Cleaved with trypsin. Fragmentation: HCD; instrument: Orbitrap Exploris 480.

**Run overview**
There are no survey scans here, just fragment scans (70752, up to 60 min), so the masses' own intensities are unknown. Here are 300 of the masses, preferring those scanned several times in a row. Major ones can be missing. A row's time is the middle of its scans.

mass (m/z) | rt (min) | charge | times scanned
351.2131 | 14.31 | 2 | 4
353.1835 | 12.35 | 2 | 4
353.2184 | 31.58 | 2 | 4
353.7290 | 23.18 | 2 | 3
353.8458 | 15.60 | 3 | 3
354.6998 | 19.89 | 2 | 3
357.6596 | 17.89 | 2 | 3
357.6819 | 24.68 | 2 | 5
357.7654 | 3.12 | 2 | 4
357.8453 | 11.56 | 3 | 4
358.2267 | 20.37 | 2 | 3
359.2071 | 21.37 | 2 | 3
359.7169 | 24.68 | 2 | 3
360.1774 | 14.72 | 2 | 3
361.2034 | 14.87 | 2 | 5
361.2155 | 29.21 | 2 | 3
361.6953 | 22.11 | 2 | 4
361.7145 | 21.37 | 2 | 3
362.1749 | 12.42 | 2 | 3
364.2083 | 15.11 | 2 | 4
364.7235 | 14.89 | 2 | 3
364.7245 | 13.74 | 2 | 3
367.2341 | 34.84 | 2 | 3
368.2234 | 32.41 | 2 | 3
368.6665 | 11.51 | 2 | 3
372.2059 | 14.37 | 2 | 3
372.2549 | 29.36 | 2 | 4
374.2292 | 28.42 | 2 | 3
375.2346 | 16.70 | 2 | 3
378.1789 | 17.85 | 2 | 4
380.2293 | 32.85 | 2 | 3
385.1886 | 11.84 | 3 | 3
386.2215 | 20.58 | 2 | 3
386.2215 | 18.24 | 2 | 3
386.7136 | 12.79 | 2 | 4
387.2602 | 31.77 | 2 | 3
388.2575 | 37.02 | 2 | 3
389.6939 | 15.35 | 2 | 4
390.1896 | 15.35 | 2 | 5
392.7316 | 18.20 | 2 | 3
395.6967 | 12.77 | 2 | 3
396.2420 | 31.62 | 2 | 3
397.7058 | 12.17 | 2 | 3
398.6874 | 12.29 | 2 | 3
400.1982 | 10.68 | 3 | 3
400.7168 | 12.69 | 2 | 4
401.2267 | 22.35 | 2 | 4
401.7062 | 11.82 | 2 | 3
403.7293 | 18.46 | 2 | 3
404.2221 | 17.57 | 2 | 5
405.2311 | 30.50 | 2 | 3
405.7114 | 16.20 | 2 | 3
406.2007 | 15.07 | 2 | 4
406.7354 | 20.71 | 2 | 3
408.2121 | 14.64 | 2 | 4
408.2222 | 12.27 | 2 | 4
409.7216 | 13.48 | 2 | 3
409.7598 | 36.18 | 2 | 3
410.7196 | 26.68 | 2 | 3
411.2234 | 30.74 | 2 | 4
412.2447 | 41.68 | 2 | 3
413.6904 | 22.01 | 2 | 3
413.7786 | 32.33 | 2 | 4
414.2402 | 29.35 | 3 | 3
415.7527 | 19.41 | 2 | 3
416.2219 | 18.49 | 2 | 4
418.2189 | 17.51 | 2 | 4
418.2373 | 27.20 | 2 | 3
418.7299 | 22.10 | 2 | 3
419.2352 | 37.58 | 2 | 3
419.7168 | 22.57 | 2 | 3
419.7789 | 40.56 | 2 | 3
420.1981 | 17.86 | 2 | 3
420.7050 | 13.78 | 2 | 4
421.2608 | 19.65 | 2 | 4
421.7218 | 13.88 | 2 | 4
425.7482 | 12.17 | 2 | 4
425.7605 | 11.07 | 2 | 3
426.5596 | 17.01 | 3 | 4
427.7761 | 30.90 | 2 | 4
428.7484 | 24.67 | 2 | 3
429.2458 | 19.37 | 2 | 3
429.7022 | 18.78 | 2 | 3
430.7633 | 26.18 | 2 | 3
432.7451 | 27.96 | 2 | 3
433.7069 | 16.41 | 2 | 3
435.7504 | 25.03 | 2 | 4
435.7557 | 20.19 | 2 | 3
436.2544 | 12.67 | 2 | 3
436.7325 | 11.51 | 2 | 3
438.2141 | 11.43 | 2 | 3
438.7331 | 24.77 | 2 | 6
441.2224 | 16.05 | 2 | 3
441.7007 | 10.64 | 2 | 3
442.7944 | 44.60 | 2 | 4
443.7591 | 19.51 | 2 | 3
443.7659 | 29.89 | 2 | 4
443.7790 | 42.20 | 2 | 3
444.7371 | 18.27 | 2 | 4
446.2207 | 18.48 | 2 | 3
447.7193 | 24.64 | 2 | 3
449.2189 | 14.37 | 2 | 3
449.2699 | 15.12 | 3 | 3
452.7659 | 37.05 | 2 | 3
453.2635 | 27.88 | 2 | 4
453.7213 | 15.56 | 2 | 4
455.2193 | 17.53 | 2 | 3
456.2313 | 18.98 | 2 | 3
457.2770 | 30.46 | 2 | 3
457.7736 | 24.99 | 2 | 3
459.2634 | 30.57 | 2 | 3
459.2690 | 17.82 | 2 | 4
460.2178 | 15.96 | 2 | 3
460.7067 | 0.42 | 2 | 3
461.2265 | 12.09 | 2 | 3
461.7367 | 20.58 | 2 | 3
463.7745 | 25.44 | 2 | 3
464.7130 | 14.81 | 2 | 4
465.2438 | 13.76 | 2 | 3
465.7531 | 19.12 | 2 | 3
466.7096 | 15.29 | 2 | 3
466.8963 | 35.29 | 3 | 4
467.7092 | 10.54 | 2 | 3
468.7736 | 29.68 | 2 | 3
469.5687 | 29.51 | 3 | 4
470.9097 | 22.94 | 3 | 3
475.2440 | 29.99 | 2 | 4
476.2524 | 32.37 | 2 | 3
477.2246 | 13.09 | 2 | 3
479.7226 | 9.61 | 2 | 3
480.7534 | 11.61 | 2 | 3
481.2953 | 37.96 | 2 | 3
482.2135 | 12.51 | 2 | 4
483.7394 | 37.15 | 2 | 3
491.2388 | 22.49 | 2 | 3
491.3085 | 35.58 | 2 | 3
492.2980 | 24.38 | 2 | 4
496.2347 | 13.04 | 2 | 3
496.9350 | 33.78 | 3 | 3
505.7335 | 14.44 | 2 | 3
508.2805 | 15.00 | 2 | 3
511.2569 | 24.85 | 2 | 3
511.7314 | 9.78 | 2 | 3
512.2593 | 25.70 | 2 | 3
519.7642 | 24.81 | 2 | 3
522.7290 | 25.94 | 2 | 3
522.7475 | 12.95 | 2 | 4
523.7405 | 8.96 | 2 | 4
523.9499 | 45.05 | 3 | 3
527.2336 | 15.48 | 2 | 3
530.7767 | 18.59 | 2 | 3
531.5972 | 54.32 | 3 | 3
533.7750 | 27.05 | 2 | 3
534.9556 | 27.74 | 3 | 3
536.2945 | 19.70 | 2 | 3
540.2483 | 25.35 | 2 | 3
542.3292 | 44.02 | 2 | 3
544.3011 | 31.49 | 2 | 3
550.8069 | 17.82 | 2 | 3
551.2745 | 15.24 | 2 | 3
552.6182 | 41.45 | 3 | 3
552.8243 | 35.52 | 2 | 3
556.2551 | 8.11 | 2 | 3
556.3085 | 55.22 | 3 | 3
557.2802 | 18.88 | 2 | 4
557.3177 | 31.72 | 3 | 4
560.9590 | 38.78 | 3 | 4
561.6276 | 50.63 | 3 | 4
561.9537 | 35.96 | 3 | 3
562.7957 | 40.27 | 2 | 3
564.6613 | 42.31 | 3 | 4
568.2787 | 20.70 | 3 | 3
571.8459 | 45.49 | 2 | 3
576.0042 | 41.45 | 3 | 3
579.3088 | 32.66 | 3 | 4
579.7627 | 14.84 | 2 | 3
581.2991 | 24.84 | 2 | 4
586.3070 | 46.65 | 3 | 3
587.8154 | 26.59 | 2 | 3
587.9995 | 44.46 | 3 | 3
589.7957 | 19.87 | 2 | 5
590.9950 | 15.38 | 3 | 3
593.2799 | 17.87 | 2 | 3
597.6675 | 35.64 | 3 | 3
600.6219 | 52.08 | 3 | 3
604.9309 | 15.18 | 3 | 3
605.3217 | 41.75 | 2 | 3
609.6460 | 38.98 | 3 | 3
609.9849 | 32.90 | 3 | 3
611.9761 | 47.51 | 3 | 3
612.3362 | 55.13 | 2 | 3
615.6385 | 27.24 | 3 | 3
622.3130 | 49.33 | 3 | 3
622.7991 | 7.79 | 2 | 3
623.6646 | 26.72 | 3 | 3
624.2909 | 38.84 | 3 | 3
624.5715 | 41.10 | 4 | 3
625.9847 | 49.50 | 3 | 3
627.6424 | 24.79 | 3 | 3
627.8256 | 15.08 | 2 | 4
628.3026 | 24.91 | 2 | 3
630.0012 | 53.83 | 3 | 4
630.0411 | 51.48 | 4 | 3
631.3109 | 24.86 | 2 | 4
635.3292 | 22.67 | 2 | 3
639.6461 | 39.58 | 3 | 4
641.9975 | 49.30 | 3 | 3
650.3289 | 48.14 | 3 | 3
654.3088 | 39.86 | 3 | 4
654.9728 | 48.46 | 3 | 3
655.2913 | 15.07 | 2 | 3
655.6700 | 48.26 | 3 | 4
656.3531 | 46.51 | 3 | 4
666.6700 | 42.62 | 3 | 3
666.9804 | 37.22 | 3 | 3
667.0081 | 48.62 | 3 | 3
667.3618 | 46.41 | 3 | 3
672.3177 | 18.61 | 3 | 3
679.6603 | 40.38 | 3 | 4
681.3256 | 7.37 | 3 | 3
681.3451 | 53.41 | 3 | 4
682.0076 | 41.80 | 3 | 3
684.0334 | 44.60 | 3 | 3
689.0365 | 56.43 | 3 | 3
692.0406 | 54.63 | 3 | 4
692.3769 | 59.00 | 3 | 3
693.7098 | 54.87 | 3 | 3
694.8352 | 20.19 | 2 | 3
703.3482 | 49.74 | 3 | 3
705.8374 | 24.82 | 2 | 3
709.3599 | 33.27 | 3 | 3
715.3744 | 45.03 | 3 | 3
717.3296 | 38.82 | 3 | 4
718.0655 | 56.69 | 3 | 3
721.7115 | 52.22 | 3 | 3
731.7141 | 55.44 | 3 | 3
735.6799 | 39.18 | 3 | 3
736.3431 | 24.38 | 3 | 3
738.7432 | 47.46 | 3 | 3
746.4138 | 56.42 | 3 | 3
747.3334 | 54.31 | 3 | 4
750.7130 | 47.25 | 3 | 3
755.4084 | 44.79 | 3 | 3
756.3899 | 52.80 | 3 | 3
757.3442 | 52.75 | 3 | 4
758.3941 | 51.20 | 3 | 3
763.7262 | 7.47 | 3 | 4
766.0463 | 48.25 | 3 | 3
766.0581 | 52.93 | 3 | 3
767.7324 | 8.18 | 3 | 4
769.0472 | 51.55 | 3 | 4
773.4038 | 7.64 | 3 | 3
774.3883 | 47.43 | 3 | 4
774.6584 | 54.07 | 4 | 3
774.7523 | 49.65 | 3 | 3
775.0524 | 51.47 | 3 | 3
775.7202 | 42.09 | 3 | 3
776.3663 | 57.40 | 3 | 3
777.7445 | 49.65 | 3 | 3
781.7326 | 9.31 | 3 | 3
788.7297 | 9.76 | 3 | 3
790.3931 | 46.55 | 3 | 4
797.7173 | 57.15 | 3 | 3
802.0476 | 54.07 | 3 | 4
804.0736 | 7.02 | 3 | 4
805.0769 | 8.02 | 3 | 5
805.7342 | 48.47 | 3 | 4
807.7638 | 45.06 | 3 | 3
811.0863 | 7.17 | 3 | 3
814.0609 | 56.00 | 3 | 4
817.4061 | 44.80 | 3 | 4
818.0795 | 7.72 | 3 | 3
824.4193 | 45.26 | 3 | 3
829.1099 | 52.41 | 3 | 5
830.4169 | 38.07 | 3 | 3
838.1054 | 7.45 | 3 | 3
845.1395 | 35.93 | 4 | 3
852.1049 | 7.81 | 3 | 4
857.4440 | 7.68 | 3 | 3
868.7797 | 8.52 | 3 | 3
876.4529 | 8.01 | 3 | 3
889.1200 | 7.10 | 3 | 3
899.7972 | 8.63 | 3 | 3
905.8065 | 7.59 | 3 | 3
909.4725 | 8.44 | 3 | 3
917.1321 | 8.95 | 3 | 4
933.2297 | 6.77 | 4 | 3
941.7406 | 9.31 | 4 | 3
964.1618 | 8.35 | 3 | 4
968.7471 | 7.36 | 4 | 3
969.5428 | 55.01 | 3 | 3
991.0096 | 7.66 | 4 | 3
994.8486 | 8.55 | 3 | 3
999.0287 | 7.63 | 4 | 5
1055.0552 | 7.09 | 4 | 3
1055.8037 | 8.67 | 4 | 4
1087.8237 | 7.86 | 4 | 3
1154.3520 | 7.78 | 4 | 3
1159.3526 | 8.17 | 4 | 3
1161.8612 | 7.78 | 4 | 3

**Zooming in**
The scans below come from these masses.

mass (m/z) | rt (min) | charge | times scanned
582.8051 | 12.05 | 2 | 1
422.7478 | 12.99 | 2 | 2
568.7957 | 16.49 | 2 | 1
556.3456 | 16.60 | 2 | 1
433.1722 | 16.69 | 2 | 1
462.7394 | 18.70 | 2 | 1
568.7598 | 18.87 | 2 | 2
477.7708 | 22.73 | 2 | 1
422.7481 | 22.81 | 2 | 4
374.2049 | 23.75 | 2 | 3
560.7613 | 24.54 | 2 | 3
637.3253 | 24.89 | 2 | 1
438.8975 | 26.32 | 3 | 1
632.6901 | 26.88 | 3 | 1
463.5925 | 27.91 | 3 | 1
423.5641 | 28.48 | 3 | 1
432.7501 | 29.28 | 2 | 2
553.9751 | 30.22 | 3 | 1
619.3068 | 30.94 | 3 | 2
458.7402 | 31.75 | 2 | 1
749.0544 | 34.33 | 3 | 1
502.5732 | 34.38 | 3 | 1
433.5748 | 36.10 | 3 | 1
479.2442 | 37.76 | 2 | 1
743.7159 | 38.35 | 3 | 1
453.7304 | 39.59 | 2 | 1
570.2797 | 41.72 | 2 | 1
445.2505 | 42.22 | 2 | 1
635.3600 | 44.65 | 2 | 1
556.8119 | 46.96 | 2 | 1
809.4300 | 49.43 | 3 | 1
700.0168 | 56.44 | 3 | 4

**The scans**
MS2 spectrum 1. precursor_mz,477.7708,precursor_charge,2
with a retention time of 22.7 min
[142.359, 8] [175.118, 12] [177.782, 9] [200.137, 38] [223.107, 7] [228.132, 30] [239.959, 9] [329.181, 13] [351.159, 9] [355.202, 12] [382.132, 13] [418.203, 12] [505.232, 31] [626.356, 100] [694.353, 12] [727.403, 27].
Explained peaks: 175.12 y1 | 200.14 a2 | 228.13 b2 | 329.18 b3 | 355.20 y7-H2O++ | 626.36 y6 | 727.40 y7
Sequence: NLTPSPIGR
Estimated confidence: 60%
Lower-ranked matches: none found

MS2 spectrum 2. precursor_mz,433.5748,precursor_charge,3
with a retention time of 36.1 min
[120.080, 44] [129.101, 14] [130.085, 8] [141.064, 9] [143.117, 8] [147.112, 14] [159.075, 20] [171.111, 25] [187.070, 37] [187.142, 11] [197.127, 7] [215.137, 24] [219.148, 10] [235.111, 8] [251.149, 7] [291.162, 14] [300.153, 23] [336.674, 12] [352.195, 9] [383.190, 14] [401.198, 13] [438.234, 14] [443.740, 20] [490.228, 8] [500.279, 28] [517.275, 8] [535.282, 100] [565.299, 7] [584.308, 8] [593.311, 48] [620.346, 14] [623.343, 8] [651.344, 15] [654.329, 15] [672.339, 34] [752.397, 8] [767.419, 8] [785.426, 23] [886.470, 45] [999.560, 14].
Explained peaks: 120.08 immonium F | 129.10 y1-H2O | 130.09 y1-NH3 | 143.12 a2 | 147.11 y1 | 159.08 int(GE-CO) | 171.11 b2 | 187.07 int(GE) | 187.14 int(LT-CO) | 197.13 int(LT-H2O) | 215.14 int(LT) | 251.15 int(LH) | 291.16 y3 | 300.15 b3 | 336.67 y6++ | 352.20 int(TLH) | 401.20 int(GELT) | 438.23 y4 | 443.74 y8++ | 500.28 y9++ | 517.28 y5-H2O | 535.28 y5 | 584.31 y11-H2O++ | 593.31 y11++ | 654.33 y6-H2O | 672.34 y6 | 767.42 y7-H2O | 785.43 y7 | 886.47 y8 | 999.56 y9
Sequence: IGELTLHPFGSK
Estimated confidence: 99%
Lower-ranked matches: none found

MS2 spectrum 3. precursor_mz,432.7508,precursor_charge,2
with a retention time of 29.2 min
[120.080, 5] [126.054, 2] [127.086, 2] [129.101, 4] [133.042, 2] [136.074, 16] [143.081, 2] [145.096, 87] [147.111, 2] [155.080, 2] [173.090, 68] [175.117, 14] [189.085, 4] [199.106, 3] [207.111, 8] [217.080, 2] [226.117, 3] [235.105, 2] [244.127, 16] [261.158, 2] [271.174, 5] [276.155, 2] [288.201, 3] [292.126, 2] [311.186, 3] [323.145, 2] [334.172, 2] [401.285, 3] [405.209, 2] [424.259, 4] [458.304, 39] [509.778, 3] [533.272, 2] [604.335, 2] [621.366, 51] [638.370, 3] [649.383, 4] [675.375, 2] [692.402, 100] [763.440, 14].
Explained peaks: 136.07 immonium Y | 143.08 int(AA) | 145.10 a2 | 155.08 b2-H2O | 173.09 b2 | 175.12 y1 | 207.11 int(AY-CO) | 226.12 b3-H2O | 235.11 int(AY) | 244.13 b3 | 271.17 y2-NH3 | 288.20 y2 | 292.13 int(AYG) | 311.19 y5++ | 334.17 int(YGL) | 401.29 y3 | 405.21 int(AYGL) | 458.30 y4 | 604.34 y5-NH3 | 621.37 y5 | 675.38 y6-NH3 | 692.40 y6 | 763.44 y7
Sequence: TAAYGLLR
Estimated confidence: 99%
Lower-ranked matches: none found

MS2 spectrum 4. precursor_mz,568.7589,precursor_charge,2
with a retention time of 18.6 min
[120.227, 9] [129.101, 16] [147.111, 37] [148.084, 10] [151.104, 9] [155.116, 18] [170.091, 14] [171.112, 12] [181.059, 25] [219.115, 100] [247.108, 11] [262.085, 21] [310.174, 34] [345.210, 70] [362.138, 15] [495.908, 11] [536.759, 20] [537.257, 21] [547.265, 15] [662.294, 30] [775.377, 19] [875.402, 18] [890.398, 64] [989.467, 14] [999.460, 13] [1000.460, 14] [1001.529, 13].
Explained peaks: 129.10 y1-H2O | 147.11 y1 | 219.12 a2 | 247.11 b2 | 345.21 y3 | 362.14 b3 | 536.76 parent-CH4SO++ | 537.26 parent-CH4SO++ M+1 | 547.27 y5 | 662.29 y6 | 775.38 y7 | 890.40 y8 | 989.47 y9
Sequence: M(ox)VDLDSDPTK
Estimated confidence: 99%
Lower-ranked matches: none found

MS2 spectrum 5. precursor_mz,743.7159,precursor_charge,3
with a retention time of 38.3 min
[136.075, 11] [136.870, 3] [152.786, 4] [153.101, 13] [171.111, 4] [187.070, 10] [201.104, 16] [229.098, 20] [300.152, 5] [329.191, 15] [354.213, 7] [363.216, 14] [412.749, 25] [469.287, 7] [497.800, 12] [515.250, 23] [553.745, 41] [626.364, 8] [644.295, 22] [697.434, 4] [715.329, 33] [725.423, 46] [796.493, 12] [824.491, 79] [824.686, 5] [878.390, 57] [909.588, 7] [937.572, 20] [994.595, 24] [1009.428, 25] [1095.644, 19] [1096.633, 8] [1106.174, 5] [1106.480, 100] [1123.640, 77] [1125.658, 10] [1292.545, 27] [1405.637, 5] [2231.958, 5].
Explained peaks: 136.08 immonium Y | 171.11 int(IG) | 187.07 int(GE) | 201.10 int(PM-CO) | 229.10 int(PM) | 300.15 int(IGE) | 329.19 y3 | 354.21 b7-H2O++ | 363.22 b7++ | 412.75 b8++ | 469.29 b9++ | 497.80 b10++ | 515.25 y5 | 553.75 y10++ | 626.36 b6 | 644.30 y6 | 715.33 y7 | 725.42 b7 | 796.49 a8 | 824.49 b8 | 878.39 y8 | 937.57 b9 | 994.60 b10 | 1009.43 y9 | 1095.64 a11 | 1106.48 y10 | 1123.64 b11 | 1292.55 y12 | 1405.64 y13
Sequence: RPGTITVVIGEPMYAEGEGPR
Estimated confidence: 99%
Lower-ranked matches: none found

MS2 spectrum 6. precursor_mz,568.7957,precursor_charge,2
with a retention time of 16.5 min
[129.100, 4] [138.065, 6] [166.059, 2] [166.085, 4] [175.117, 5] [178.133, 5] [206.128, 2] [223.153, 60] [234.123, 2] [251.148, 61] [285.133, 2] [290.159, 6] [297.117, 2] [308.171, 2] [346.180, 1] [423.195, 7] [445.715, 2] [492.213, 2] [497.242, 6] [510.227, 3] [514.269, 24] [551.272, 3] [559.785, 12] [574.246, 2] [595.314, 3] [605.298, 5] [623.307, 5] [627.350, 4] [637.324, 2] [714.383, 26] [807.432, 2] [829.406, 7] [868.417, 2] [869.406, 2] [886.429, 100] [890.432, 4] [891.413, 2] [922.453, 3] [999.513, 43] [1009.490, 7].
Explained peaks: 175.12 y1 | 223.15 a2 | 251.15 b2 | 290.16 b3-H2O | 308.17 b3 | 346.18 y3 | 423.20 b4 | 492.21 b5-H2O | 497.24 y5-NH3 | 510.23 b5 | 514.27 y5 | 559.79 parent-H2O++ | 595.31 a6 | 605.30 b6-H2O | 623.31 b6 | 627.35 y6 | 714.38 y7 | 829.41 y8 | 868.42 y9-H2O | 869.41 y9-NH3 | 886.43 y9 | 999.51 y10
Sequence: HLGDSIPAGNR
Estimated confidence: 99%
Lower-ranked matches: none found

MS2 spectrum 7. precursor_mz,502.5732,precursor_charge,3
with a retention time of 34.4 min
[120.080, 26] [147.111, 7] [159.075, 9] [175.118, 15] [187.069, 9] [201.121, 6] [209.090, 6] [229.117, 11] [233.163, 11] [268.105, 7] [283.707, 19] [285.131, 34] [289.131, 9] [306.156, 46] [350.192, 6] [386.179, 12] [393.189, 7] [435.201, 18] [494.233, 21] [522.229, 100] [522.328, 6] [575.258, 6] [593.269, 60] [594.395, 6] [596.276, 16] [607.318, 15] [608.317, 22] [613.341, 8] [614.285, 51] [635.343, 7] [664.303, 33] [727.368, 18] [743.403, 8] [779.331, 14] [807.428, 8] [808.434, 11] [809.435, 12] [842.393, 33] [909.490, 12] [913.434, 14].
Explained peaks: 120.08 immonium F | 159.08 int(AS) | 175.12 y1 | 187.07 int(DA) | 201.12 int(LD-CO) | 229.12 int(LD) | 285.13 b2 | 289.13 y2-NH3 | 306.16 y2 | 386.18 b3 | 435.20 y3 | 522.23 y4 | 575.26 y5-H2O | 593.27 y5 | 596.28 b5-H2O | 614.29 b5 | 664.30 y6 | 727.37 b6 | 779.33 y7 | 842.39 b7 | 913.43 b8
Sequence: FHTLDIDAASEMR
Estimated confidence: 99%
Lower-ranked matches: none found

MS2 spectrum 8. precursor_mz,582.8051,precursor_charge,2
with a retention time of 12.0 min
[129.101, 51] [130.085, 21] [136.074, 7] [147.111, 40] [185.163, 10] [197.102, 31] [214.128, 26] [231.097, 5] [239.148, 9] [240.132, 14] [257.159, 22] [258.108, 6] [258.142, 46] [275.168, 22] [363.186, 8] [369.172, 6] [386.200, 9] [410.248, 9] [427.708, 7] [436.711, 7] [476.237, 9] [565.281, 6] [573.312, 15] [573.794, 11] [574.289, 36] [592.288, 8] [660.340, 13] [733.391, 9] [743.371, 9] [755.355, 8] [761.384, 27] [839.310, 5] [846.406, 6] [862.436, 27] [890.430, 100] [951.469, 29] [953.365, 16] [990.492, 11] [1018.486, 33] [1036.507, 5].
Explained peaks: 129.10 y1-H2O | 130.09 y1-NH3 | 136.07 immonium Y | 147.11 y1 | 197.10 b2-NH3 | 214.13 b2 | 231.10 int(TE) | 257.16 y2-H2O | 258.11 int(EQ) | 258.14 y2-NH3 | 275.17 y2 | 369.17 y6-H2O++ | 386.20 y3-H2O | 410.25 b4 | 427.71 y7++ | 436.71 b8-H2O++ | 476.24 y8++ | 573.31 b5 | 573.79 parent-H2O++ | 574.29 parent-NH3++ | 592.29 y5 | 660.34 b6 | 733.39 a7 | 743.37 b7-H2O | 755.36 y6 | 761.38 b7 | 862.44 a8 | 890.43 b8 | 951.47 y8 | 990.49 a9 | 1018.49 b9
Sequence: GRPVYSTEQK
Estimated confidence: 99%
Lower-ranked matches: none found

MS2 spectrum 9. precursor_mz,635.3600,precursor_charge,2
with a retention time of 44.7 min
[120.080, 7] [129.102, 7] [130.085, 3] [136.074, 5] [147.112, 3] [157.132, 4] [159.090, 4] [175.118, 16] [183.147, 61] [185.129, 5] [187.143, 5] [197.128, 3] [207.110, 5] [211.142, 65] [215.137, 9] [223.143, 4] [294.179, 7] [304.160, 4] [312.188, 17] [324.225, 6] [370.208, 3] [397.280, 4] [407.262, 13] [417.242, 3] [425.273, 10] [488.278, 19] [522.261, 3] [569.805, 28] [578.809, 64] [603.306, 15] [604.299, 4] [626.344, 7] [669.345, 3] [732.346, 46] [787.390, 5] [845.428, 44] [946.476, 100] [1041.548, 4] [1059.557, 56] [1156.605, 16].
Explained peaks: 175.12 y1 | 183.15 a2 | 187.14 int(LT-CO) | 197.13 int(LT-H2O) | 211.14 b2 | 215.14 int(LT) | 294.18 int(PLT-H2O) | 304.16 y2 | 312.19 int(PLT) | 324.23 b3 | 397.28 a4 | 407.26 b4-H2O | 417.24 y3 | 425.27 b4 | 488.28 y4 | 569.81 y10-H2O++ | 578.81 y10++ | 603.31 y5 | 626.34 parent-H2O++ | 732.35 y6 | 845.43 y7 | 946.48 y8 | 1041.55 y9-H2O | 1059.56 y9 | 1156.61 y10
Sequence: LPLTIEDALER
Estimated confidence: 90%
Lower-ranked matches: none found

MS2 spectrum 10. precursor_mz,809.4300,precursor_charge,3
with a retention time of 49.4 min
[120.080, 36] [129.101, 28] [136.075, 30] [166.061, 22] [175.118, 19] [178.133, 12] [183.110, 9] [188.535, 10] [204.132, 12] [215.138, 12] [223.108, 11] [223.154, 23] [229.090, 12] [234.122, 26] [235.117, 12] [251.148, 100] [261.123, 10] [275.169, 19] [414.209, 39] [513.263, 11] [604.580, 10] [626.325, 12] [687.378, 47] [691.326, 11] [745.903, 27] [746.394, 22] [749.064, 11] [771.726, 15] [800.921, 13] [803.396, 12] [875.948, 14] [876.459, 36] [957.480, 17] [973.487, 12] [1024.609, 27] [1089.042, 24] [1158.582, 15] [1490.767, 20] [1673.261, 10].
Explained peaks: 129.10 y1-H2O | 136.08 immonium Y | 204.13 y2 | 223.15 a2 | 235.12 int(PH) | 251.15 b2 | 261.12 int(YP) | 275.17 y3 | 414.21 b3 | 687.38 y7 | 745.90 y14++ | 771.73 y20+++ | 875.95 y16++ | 957.48 y17++
Sequence: LHYVYPYPHVDELIPLMAAGK
Estimated confidence: 90%
Lower-ranked matches: none found

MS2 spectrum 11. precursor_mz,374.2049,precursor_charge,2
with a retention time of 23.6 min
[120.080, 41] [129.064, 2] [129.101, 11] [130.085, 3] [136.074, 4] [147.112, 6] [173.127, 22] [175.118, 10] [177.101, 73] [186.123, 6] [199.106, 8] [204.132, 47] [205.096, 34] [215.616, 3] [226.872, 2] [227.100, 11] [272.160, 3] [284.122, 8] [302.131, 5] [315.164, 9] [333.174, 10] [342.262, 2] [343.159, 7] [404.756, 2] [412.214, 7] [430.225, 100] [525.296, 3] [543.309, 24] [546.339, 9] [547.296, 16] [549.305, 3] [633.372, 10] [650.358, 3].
Explained peaks: 120.08 immonium F | 129.10 y1-H2O | 130.09 y1-NH3 | 147.11 y1 | 177.10 a2 | 186.12 y2-H2O | 199.11 int(PE-CO) | 204.13 y2 | 205.10 b2 | 215.62 y4++ | 227.10 int(PE) | 272.16 y5++ | 284.12 int(PEG) | 315.16 y3-H2O | 333.17 y3 | 412.21 y4-H2O | 430.23 y4 | 525.30 y5-H2O | 543.31 y5
Sequence: GFIPEGK
Estimated confidence: 99%
Lower-ranked matches: none found

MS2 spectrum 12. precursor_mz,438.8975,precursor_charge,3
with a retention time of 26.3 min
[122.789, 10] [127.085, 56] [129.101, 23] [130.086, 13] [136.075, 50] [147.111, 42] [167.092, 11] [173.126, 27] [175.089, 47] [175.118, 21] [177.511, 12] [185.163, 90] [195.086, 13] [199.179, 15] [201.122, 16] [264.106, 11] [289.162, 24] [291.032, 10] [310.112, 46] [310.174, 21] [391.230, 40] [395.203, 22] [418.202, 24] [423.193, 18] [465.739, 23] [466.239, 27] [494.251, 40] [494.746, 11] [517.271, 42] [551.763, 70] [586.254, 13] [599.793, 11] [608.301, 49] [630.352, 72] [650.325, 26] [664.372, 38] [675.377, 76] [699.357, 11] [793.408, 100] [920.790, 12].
Explained peaks: 136.08 immonium Y | 167.09 int(GH-CO) | 175.12 y1 | 185.16 a2 | 195.09 int(GH) | 289.16 y2 | 310.11 int(DGH) | 310.17 b3-H2O | 418.20 y3 | 423.19 int(LDGH) | 465.74 y7++ | 466.24 y7++ M+1 | 494.25 y8++ | 517.27 y4 | 551.76 y9++ | 599.79 y10-NH3++ | 608.30 y10++ | 630.35 y5 | 793.41 y6
Sequence: VLDGHYLVENR
Estimated confidence: 99%
Lower-ranked matches: none found

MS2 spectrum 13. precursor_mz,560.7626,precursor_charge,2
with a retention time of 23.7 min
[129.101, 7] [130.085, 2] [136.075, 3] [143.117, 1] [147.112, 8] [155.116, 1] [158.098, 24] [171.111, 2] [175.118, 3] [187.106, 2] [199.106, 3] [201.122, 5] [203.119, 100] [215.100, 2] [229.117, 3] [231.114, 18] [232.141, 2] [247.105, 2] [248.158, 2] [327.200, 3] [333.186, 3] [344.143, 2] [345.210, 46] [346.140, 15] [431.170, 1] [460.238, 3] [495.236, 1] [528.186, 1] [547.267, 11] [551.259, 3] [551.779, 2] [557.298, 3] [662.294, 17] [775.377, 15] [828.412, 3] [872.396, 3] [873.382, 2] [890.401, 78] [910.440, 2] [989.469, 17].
Compared with scan 4, the neutral mass is about 15.99 Da lighter. Shared peaks include scan 4's y1, y3, y5, y6, y7, y8 and y9. Shifted by that mass: that scan's b2 to 231.11, b3 to 346.14.
Explained peaks: 129.10 y1-H2O | 130.09 y1-NH3 | 147.11 y1 | 171.11 int(PT-CO) | 187.11 int(VD-CO) | 199.11 int(PT) | 201.12 int(DL-CO) | 203.12 a2 | 215.10 int(VD) | 229.12 int(DL) | 231.11 b2 | 248.16 y2 | 327.20 y3-H2O | 344.14 int(DLD) | 345.21 y3 | 346.14 b3 | 460.24 y4 | 495.24 y9++ | 547.27 y5 | 662.29 y6 | 775.38 y7 | 872.40 y8-H2O | 873.38 y8-NH3 | 890.40 y8 | 989.47 y9
Sequence: MVDLDSDPTK
Estimated confidence: 99%
Lower-ranked matches: none found

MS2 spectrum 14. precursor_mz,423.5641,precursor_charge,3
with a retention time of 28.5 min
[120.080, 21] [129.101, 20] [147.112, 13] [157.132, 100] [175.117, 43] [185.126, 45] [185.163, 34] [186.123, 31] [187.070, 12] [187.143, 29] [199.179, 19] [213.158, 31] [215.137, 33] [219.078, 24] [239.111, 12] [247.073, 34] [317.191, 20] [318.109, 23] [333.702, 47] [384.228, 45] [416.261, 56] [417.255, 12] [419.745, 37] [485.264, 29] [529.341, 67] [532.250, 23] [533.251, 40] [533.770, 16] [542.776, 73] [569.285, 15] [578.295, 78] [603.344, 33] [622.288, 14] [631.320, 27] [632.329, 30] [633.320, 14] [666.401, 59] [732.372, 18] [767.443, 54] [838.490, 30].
Explained peaks: 157.13 a2 | 175.12 y1 | 185.13 b2 | 185.16 int(LV-CO) | 187.07 int(AD) | 213.16 int(LV) | 219.08 int(DM-CO) | 239.11 int(TH) | 247.07 int(DM) | 317.19 y3 | 318.11 int(ADM) | 333.70 y6++ | 384.23 y7++ | 416.26 y4 | 419.75 y8++ | 485.26 y9++ | 529.34 y5 | 533.77 y10-H2O++ | 542.78 y10++ | 569.29 y11-H2O++ | 578.30 y11++ | 666.40 y6 | 767.44 y7 | 838.49 y8
Sequence: LADMATHLVAAR
Estimated confidence: 99%
Lower-ranked matches: none found

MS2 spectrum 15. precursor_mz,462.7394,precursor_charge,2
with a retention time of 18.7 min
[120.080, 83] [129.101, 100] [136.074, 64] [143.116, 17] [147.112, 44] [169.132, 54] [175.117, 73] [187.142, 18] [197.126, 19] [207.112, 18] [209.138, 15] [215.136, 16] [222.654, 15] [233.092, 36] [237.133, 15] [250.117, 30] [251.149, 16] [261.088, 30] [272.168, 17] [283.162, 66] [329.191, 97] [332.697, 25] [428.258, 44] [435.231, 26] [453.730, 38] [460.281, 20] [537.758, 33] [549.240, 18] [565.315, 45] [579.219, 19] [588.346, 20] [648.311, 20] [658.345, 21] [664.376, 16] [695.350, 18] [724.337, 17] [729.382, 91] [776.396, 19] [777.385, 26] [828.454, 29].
Explained peaks: 175.12 y1 | 233.09 a2 | 261.09 b2 | 283.16 y5++ | 329.19 y3 | 332.70 y6++ | 428.26 y4 | 453.73 parent-H2O++ | 565.32 y5
Sequence: EMVHVPGR
Estimated confidence: 85%
Lower-ranked matches: none found

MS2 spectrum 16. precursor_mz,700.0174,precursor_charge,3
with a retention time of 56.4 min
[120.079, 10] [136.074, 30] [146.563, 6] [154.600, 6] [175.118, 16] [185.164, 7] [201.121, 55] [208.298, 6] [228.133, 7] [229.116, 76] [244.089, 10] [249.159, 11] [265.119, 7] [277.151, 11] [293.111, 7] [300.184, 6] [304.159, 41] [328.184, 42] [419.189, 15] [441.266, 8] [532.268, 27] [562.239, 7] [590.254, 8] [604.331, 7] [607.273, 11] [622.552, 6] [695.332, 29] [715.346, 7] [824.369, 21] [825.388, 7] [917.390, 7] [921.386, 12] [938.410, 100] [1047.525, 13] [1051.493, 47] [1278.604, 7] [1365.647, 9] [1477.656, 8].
Explained peaks: 136.07 immonium Y | 175.12 y1 | 201.12 a2 | 228.13 int(NI) | 229.12 b2 | 244.09 int(NE) | 249.16 int(LY-CO) | 277.15 int(LY) | 293.11 int(YE) | 300.18 a3 | 304.16 y2 | 328.18 b3 | 419.19 y3 | 441.27 b4 | 532.27 y4 | 604.33 b5 | 695.33 y5 | 824.37 y6 | 921.39 y7-NH3 | 938.41 y7 | 1047.53 b9 | 1051.49 y8 | 1365.65 y11 | 1477.66 y12-NH3
Sequence: DLVLYESNIINEYIDER
Estimated confidence: 99%
Lower-ranked matches: none found

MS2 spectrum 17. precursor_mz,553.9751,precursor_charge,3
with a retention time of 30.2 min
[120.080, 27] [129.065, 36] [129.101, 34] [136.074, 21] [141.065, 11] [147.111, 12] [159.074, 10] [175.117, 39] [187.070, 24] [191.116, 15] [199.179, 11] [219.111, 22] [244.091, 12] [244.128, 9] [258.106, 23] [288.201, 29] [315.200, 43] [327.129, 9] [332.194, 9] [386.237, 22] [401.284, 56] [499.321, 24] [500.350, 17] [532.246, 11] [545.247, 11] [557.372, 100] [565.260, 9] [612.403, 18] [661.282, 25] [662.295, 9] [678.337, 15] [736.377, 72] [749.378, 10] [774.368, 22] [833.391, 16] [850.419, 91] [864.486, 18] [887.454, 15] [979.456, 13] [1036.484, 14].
Explained peaks: 129.10 y1-H2O | 136.07 immonium Y | 147.11 y1 | 315.20 y3 | 386.24 y4 | 499.32 y5 | 565.26 b5 | 612.40 y6 | 678.34 b6 | 749.38 b7
Sequence: KYSDALANGQILAPAK
Estimated confidence: 99%
Lower-ranked matches: none found
Apparently also in the isolation window: FALIENQDR, 2+, precursor 553.29. Ions: 175.12 y1 | 219.11 b2 | 332.19 b3 | 532.25 y4 | 661.28 y5 | 774.37 y6 | 887.45 y7

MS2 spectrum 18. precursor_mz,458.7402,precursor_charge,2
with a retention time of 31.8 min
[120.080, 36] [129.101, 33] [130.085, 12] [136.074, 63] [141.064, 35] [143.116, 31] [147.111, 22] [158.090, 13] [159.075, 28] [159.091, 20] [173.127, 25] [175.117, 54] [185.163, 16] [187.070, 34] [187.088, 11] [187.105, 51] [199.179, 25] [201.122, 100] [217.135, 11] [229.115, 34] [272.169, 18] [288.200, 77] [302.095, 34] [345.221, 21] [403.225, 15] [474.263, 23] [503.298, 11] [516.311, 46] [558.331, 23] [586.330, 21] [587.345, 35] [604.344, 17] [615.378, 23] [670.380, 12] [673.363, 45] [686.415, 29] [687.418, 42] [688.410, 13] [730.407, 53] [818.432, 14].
Explained peaks: 158.09 y1-NH3 | 159.08 a2 | 175.12 y1 | 187.07 b2 | 288.20 y2 | 302.10 b3 | 403.23 y3 | 516.31 y4 | 615.38 y5 | 730.41 y6
Sequence: ADDVLDLR
Estimated confidence: 99%
Lower-ranked matches: none found

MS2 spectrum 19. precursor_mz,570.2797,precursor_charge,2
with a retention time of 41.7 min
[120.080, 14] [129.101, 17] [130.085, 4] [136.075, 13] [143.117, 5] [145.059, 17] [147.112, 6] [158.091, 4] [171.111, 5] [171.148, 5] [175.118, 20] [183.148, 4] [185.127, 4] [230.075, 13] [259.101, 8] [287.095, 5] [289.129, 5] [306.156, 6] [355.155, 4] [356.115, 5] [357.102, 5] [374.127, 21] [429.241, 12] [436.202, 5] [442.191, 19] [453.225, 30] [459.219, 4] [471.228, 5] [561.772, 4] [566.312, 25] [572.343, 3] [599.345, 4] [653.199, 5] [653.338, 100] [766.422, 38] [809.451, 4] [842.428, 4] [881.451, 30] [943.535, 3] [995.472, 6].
Explained peaks: 120.08 immonium F | 145.06 b2 | 158.09 y1-NH3 | 175.12 y1 | 230.08 int(ND) | 259.10 b3 | 287.10 int(GND) | 289.13 y2-NH3 | 306.16 y2 | 356.12 b4-H2O | 357.10 b4-NH3 | 374.13 b4 | 436.20 y3-NH3 | 453.23 y3 | 561.77 parent-NH3++ | 566.31 y4 | 653.34 y5 | 766.42 y6 | 881.45 y7 | 995.47 y8
Sequence: SGNDLSIFMR
Estimated confidence: 99%
Lower-ranked matches: none found

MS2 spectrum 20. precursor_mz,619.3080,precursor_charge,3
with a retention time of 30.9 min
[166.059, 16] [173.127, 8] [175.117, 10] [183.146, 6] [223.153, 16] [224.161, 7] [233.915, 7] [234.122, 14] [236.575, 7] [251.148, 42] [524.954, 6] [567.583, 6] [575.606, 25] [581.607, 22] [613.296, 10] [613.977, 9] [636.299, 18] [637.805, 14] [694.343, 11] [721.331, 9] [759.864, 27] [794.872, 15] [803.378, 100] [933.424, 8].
Explained peaks: 175.12 y1 | 223.15 a2 | 251.15 b2 | 581.61 y14+++ | 613.30 parent-H2O+++ | 637.81 y10++ | 694.34 y11++ | 721.33 y5 | 759.86 y12++ | 794.87 y13-NH3++ | 803.38 y13++ | 933.42 y7
Sequence: LHSMIANRPDWC(cam)ISR
Estimated confidence: 99%
Lower-ranked matches: none found

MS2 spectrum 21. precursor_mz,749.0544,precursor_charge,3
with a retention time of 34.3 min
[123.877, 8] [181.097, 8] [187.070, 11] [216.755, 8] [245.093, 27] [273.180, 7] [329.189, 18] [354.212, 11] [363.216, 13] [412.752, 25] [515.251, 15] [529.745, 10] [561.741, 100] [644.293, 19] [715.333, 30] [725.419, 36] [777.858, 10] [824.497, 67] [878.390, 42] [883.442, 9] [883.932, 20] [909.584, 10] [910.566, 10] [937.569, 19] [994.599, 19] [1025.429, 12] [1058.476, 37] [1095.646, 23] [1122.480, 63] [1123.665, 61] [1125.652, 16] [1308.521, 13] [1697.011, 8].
Relative to scan 5, the neutral mass is about 16.02 Da heavier. Shared peaks include scan 5's b9, b10, b11, y3, y5, y6, y7 and y8. Moved by the same mass, divided by the ion's charge: that scan's y9 to 1025.43, y10 to 1122.48, y10++ to 561.74.
Explained peaks: 187.07 int(GE) | 245.09 int(PM(ox)) | 329.19 y3 | 354.21 b7-H2O++ | 363.22 b7++ | 412.75 b8++ | 515.25 y5 | 529.75 y10-CH4SO++ | 561.74 y10++ | 644.29 y6 | 715.33 y7 | 725.42 b7 | 824.50 b8 | 878.39 y8 | 909.58 a9 | 937.57 b9 | 994.60 b10 | 1025.43 y9 | 1058.48 y10-CH4SO | 1095.65 a11 | 1122.48 y10 | 1123.67 b11 | 1308.52 y12
Sequence: RPGTITVVIGEPM(ox)YAEGEGPR
Estimated confidence: 90%
Lower-ranked matches: none found

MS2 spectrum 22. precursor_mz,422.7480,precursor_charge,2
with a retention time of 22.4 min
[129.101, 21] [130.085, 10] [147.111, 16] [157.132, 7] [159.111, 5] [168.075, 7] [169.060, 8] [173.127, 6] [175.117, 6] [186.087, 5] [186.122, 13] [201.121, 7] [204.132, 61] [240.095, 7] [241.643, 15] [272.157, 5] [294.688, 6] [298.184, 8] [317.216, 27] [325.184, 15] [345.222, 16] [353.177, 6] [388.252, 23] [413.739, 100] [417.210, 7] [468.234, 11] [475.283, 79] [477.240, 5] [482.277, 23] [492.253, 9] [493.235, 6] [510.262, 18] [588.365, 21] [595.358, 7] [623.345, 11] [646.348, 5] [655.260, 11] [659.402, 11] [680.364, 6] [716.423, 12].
Explained peaks: 129.10 y1-H2O | 130.09 y1-NH3 | 147.11 y1 | 168.08 b2-H2O | 169.06 b2-NH3 | 173.13 int(LS-CO) | 186.09 b2 | 186.12 y2-H2O | 201.12 int(LS) | 204.13 y2 | 240.10 b3-NH3 | 272.16 int(ALS) | 294.69 y6++ | 317.22 y3 | 353.18 b4-NH3 | 388.25 y4 | 413.74 parent-H2O++ | 475.28 y5 | 510.26 b6-H2O | 588.37 y6 | 623.35 b7-H2O | 659.40 y7 | 680.36 b8-H2O | 716.42 y8
Sequence: QGALSALGK
Estimated confidence: 99%
Lower-ranked matches: none found

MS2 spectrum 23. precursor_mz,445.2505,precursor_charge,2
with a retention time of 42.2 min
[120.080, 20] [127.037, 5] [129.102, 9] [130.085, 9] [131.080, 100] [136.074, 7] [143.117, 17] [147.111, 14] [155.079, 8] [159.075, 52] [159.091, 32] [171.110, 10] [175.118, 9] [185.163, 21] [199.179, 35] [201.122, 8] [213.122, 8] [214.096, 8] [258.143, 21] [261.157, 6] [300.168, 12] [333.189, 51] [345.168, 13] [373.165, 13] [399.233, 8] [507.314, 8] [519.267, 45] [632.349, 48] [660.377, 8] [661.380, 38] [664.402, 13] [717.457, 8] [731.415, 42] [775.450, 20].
Explained peaks: 129.10 y1-H2O | 130.09 y1-NH3 | 131.08 a2 | 143.12 int(AV-CO) | 147.11 y1 | 159.08 b2 | 159.09 immonium W | 171.11 int(AV) | 258.14 b3 | 300.17 int(LW) | 333.19 y2 | 345.17 int(WW-CO) | 373.17 int(WW) | 399.23 int(VLW) | 519.27 y3 | 632.35 y4 | 731.42 y5
Sequence: SAVLWWK
Estimated confidence: 98%
Lower-ranked matches: none found

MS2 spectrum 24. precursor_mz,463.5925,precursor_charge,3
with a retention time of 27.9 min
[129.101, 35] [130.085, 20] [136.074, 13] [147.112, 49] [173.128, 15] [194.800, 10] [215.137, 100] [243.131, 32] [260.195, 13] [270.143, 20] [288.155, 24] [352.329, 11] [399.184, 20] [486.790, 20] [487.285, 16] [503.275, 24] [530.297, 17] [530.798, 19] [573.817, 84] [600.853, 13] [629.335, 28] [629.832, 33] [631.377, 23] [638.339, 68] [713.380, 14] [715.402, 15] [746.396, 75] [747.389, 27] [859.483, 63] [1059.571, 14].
Explained peaks: 129.10 y1-H2O | 130.09 y1-NH3 | 147.11 y1 | 215.14 a2 | 243.13 b2 | 260.20 y2 | 270.14 int(SSL-H2O) | 288.16 int(SSL) | 399.18 b4-H2O | 486.79 y8++ | 503.28 y4 | 530.30 y9++ | 530.80 y9++ M+1 | 573.82 y10++ | 629.34 y11-H2O++ | 629.83 y11-NH3++ | 631.38 y5 | 638.34 y11++ | 746.40 y6 | 859.48 y7
Sequence: LESSLLDKDQLK
Estimated confidence: 99%
Lower-ranked matches: none found

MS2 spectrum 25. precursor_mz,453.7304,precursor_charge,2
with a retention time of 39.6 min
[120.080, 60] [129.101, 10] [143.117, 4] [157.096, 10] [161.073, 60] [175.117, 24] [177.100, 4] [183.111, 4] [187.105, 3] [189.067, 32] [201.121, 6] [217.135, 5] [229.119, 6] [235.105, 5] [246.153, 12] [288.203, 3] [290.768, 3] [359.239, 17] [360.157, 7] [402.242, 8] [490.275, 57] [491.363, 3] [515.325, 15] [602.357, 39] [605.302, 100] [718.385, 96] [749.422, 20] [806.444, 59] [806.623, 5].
Explained peaks: 161.07 a2 | 175.12 y1 | 189.07 b2 | 246.15 y2 | 359.24 y3 | 360.16 int(MLD) | 490.28 y4 | 605.30 y5 | 718.39 y6
Sequence: GMLDMIAR
Estimated confidence: 99%
Lower-ranked matches: none found
Apparently also in the isolation window: VGFSLNLR, 2+, precursor 453.26. Ions: 157.10 b2 | 288.20 y2 | 402.24 y3 | 515.33 y4 | 602.36 y5 | 749.42 y6 | 806.44 y7

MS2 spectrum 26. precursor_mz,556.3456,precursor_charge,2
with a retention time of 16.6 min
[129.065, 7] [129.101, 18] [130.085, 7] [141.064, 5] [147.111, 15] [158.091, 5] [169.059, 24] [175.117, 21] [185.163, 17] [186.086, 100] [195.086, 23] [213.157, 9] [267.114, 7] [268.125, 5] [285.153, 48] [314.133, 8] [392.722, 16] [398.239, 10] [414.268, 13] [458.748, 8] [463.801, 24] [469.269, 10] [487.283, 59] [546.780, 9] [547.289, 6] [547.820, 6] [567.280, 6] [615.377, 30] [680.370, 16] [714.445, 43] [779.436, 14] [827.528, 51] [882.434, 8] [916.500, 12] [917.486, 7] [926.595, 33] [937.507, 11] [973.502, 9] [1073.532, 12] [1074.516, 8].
Explained peaks: 129.10 y1-H2O | 130.09 y1-NH3 | 147.11 y1 | 158.09 a2 | 169.06 b2-NH3 | 185.16 int(VL-CO) | 186.09 b2 | 213.16 int(VL) | 268.13 b3-NH3 | 285.15 b3 | 398.24 b4 | 414.27 y8++ | 463.80 y9++ | 469.27 y5-H2O | 487.28 y5 | 615.38 y6 | 714.45 y7 | 827.53 y8 | 926.60 y9
Sequence: GQVLVKPGSVK
Estimated confidence: 99%
Lower-ranked matches: none found

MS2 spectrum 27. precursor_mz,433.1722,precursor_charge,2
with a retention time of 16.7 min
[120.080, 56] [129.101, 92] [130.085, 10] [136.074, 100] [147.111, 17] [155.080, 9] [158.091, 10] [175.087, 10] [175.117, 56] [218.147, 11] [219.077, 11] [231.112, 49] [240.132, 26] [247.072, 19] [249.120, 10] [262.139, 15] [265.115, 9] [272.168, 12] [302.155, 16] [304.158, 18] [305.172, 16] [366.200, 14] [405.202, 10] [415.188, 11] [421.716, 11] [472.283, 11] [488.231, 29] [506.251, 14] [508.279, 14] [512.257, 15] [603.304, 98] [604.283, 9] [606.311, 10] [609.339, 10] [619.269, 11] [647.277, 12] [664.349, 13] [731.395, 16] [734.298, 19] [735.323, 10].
Explained peaks: 129.10 y1-H2O | 130.09 y1-NH3 | 147.11 y1 | 219.08 a2 | 247.07 b2 | 262.14 y2 | 488.23 y4 | 619.27 y5 | 734.30 y6
Sequence: MDMPEDK
Estimated confidence: 90%
Lower-ranked matches: none found

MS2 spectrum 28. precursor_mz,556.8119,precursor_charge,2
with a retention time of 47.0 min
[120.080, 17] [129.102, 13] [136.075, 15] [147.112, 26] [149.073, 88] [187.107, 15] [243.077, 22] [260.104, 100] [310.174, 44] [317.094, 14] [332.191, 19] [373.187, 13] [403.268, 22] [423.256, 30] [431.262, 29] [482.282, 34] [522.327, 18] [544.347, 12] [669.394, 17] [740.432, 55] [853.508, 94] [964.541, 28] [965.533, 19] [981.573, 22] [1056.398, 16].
Explained peaks: 120.08 immonium F | 129.10 y1-H2O | 136.08 immonium Y | 147.11 y1 | 243.08 b2-NH3 | 260.10 b2 | 310.17 y2 | 332.19 int(LAF) | 373.19 b3 | 423.26 y3 | 431.26 int(LAFV) | 522.33 y4 | 669.39 y5 | 740.43 y6 | 853.51 y7 | 964.54 y8-NH3 | 981.57 y8
Sequence: MQLAFVLYK
Estimated confidence: 99%
Lower-ranked matches: none found

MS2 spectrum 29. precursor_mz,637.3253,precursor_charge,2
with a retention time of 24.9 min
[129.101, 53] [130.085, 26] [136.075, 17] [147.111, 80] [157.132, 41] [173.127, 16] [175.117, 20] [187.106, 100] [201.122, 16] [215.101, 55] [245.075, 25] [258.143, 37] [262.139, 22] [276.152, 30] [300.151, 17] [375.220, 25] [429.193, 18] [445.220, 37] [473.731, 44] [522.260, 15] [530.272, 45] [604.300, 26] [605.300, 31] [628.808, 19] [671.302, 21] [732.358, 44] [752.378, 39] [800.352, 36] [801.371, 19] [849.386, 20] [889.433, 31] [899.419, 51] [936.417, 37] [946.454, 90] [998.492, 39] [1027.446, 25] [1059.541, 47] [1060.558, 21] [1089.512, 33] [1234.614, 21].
Explained peaks: 129.10 y1-H2O | 130.09 y1-NH3 | 136.08 immonium Y | 147.11 y1 | 187.11 a2 | 215.10 b2 | 258.14 y2-H2O | 276.15 y2 | 375.22 y3 | 445.22 y7++ | 473.73 y8++ | 522.26 b5 | 530.27 y9++ | 628.81 parent-NH3++ | 752.38 y6 | 800.35 b7 | 889.43 y7 | 899.42 b8 | 946.45 y8 | 998.49 b9 | 1059.54 y9
Sequence: DVIGHDYVVEK
Estimated confidence: 99%
Lower-ranked matches: none found

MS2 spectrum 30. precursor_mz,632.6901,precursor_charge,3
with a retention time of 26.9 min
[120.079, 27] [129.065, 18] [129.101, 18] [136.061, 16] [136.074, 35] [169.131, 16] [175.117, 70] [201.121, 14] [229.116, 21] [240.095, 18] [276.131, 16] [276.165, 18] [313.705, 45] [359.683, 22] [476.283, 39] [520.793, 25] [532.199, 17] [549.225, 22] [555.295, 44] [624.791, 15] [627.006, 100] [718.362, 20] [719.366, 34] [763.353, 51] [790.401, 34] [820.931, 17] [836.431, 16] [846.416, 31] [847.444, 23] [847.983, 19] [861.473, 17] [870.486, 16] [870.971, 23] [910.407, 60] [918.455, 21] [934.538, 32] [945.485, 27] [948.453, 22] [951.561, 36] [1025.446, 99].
Explained peaks: 120.08 b2-NH3++ | 129.07 int(GA) | 136.07 immonium Y | 175.12 y1 | 201.12 int(VE-CO) | 229.12 int(VE) | 313.71 y5++ | 359.68 b7++ | 476.28 y8++ | 555.30 b6 | 627.01 parent-NH3+++ | 718.36 b7 | 820.93 y15++ | 846.42 b8 | 861.47 b16++ | 870.49 y16++ | 934.54 y8-NH3 | 945.49 b9 | 951.56 y8
Sequence: RVGGANYQVPVEVRPVR
Estimated confidence: 99%
Lower-ranked matches: none found

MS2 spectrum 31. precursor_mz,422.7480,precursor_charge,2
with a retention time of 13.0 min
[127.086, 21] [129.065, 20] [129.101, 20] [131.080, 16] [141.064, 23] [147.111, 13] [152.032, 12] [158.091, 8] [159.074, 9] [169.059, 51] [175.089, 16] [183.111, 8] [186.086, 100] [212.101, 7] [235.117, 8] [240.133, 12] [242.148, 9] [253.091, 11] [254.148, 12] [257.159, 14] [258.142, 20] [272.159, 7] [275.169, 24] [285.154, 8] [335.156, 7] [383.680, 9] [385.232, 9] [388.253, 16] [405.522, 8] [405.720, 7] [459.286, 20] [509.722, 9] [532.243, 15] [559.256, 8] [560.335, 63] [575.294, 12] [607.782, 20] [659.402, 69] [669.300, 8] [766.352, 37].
Explained peaks: 129.10 y1-H2O | 147.11 y1 | 158.09 a2 | 169.06 b2-NH3 | 186.09 b2 | 242.15 int(IQ) | 257.16 a3 | 258.14 y2-NH3 | 272.16 y5-NH3++ | 275.17 y2 | 285.15 b3 | 385.23 y7-H2O++ | 388.25 y3 | 459.29 y4 | 560.34 y5 | 659.40 y6
Sequence: GQVTAIQK
Estimated confidence: 99%
Lower-ranked matches: none found

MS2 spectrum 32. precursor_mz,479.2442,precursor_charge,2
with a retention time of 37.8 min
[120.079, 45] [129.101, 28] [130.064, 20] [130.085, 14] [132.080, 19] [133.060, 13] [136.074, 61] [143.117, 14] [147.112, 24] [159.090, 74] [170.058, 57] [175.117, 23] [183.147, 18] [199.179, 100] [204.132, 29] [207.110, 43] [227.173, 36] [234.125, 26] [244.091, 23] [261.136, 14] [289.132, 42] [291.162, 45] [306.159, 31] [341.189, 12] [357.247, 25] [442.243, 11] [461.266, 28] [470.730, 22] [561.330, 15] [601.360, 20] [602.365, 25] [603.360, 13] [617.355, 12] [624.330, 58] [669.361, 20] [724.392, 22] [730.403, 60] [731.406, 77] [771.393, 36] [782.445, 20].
Explained peaks: 120.08 immonium F | 129.10 y1-H2O | 130.09 y1-NH3 | 136.07 immonium Y | 147.11 y1 | 159.09 immonium W | 204.13 y2 | 291.16 y3 | 306.16 a2 | 461.27 y5 | 470.73 parent-NH3++ | 624.33 y6 | 771.39 y7
Sequence: WFYGISGK
Estimated confidence: 99%
Lower-ranked matches: none found

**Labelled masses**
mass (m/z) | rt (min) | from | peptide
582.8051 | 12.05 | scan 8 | GRPVYSTEQK
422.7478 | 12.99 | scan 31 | GQVTAIQK
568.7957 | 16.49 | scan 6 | HLGDSIPAGNR
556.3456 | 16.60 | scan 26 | GQVLVKPGSVK
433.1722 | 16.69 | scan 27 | MDMPEDK
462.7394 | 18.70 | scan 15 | EMVHVPGR
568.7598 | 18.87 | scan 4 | M(ox)VDLDSDPTK
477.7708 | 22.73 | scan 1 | NLTPSPIGR (uncertain)
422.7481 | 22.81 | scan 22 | QGALSALGK
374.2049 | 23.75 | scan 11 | GFIPEGK
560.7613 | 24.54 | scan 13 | MVDLDSDPTK
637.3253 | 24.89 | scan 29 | DVIGHDYVVEK
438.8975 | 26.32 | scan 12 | VLDGHYLVENR
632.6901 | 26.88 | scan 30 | RVGGANYQVPVEVRPVR
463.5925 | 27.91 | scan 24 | LESSLLDKDQLK
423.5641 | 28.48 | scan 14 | LADMATHLVAAR
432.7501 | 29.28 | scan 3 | TAAYGLLR
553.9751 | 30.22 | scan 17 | KYSDALANGQILAPAK
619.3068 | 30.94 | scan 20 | LHSMIANRPDWC(cam)ISR
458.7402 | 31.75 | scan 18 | ADDVLDLR
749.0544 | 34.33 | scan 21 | RPGTITVVIGEPM(ox)YAEGEGPR
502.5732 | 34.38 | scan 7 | FHTLDIDAASEMR
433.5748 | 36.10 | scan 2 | IGELTLHPFGSK
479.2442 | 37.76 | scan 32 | WFYGISGK
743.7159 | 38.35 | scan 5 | RPGTITVVIGEPMYAEGEGPR
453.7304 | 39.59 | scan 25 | GMLDMIAR
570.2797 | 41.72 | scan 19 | SGNDLSIFMR
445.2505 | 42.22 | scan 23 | SAVLWWK
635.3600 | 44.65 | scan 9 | LPLTIEDALER
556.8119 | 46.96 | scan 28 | MQLAFVLYK
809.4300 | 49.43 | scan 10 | LHYVYPYPHVDELIPLMAAGK
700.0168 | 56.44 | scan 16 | DLVLYESNIINEYIDER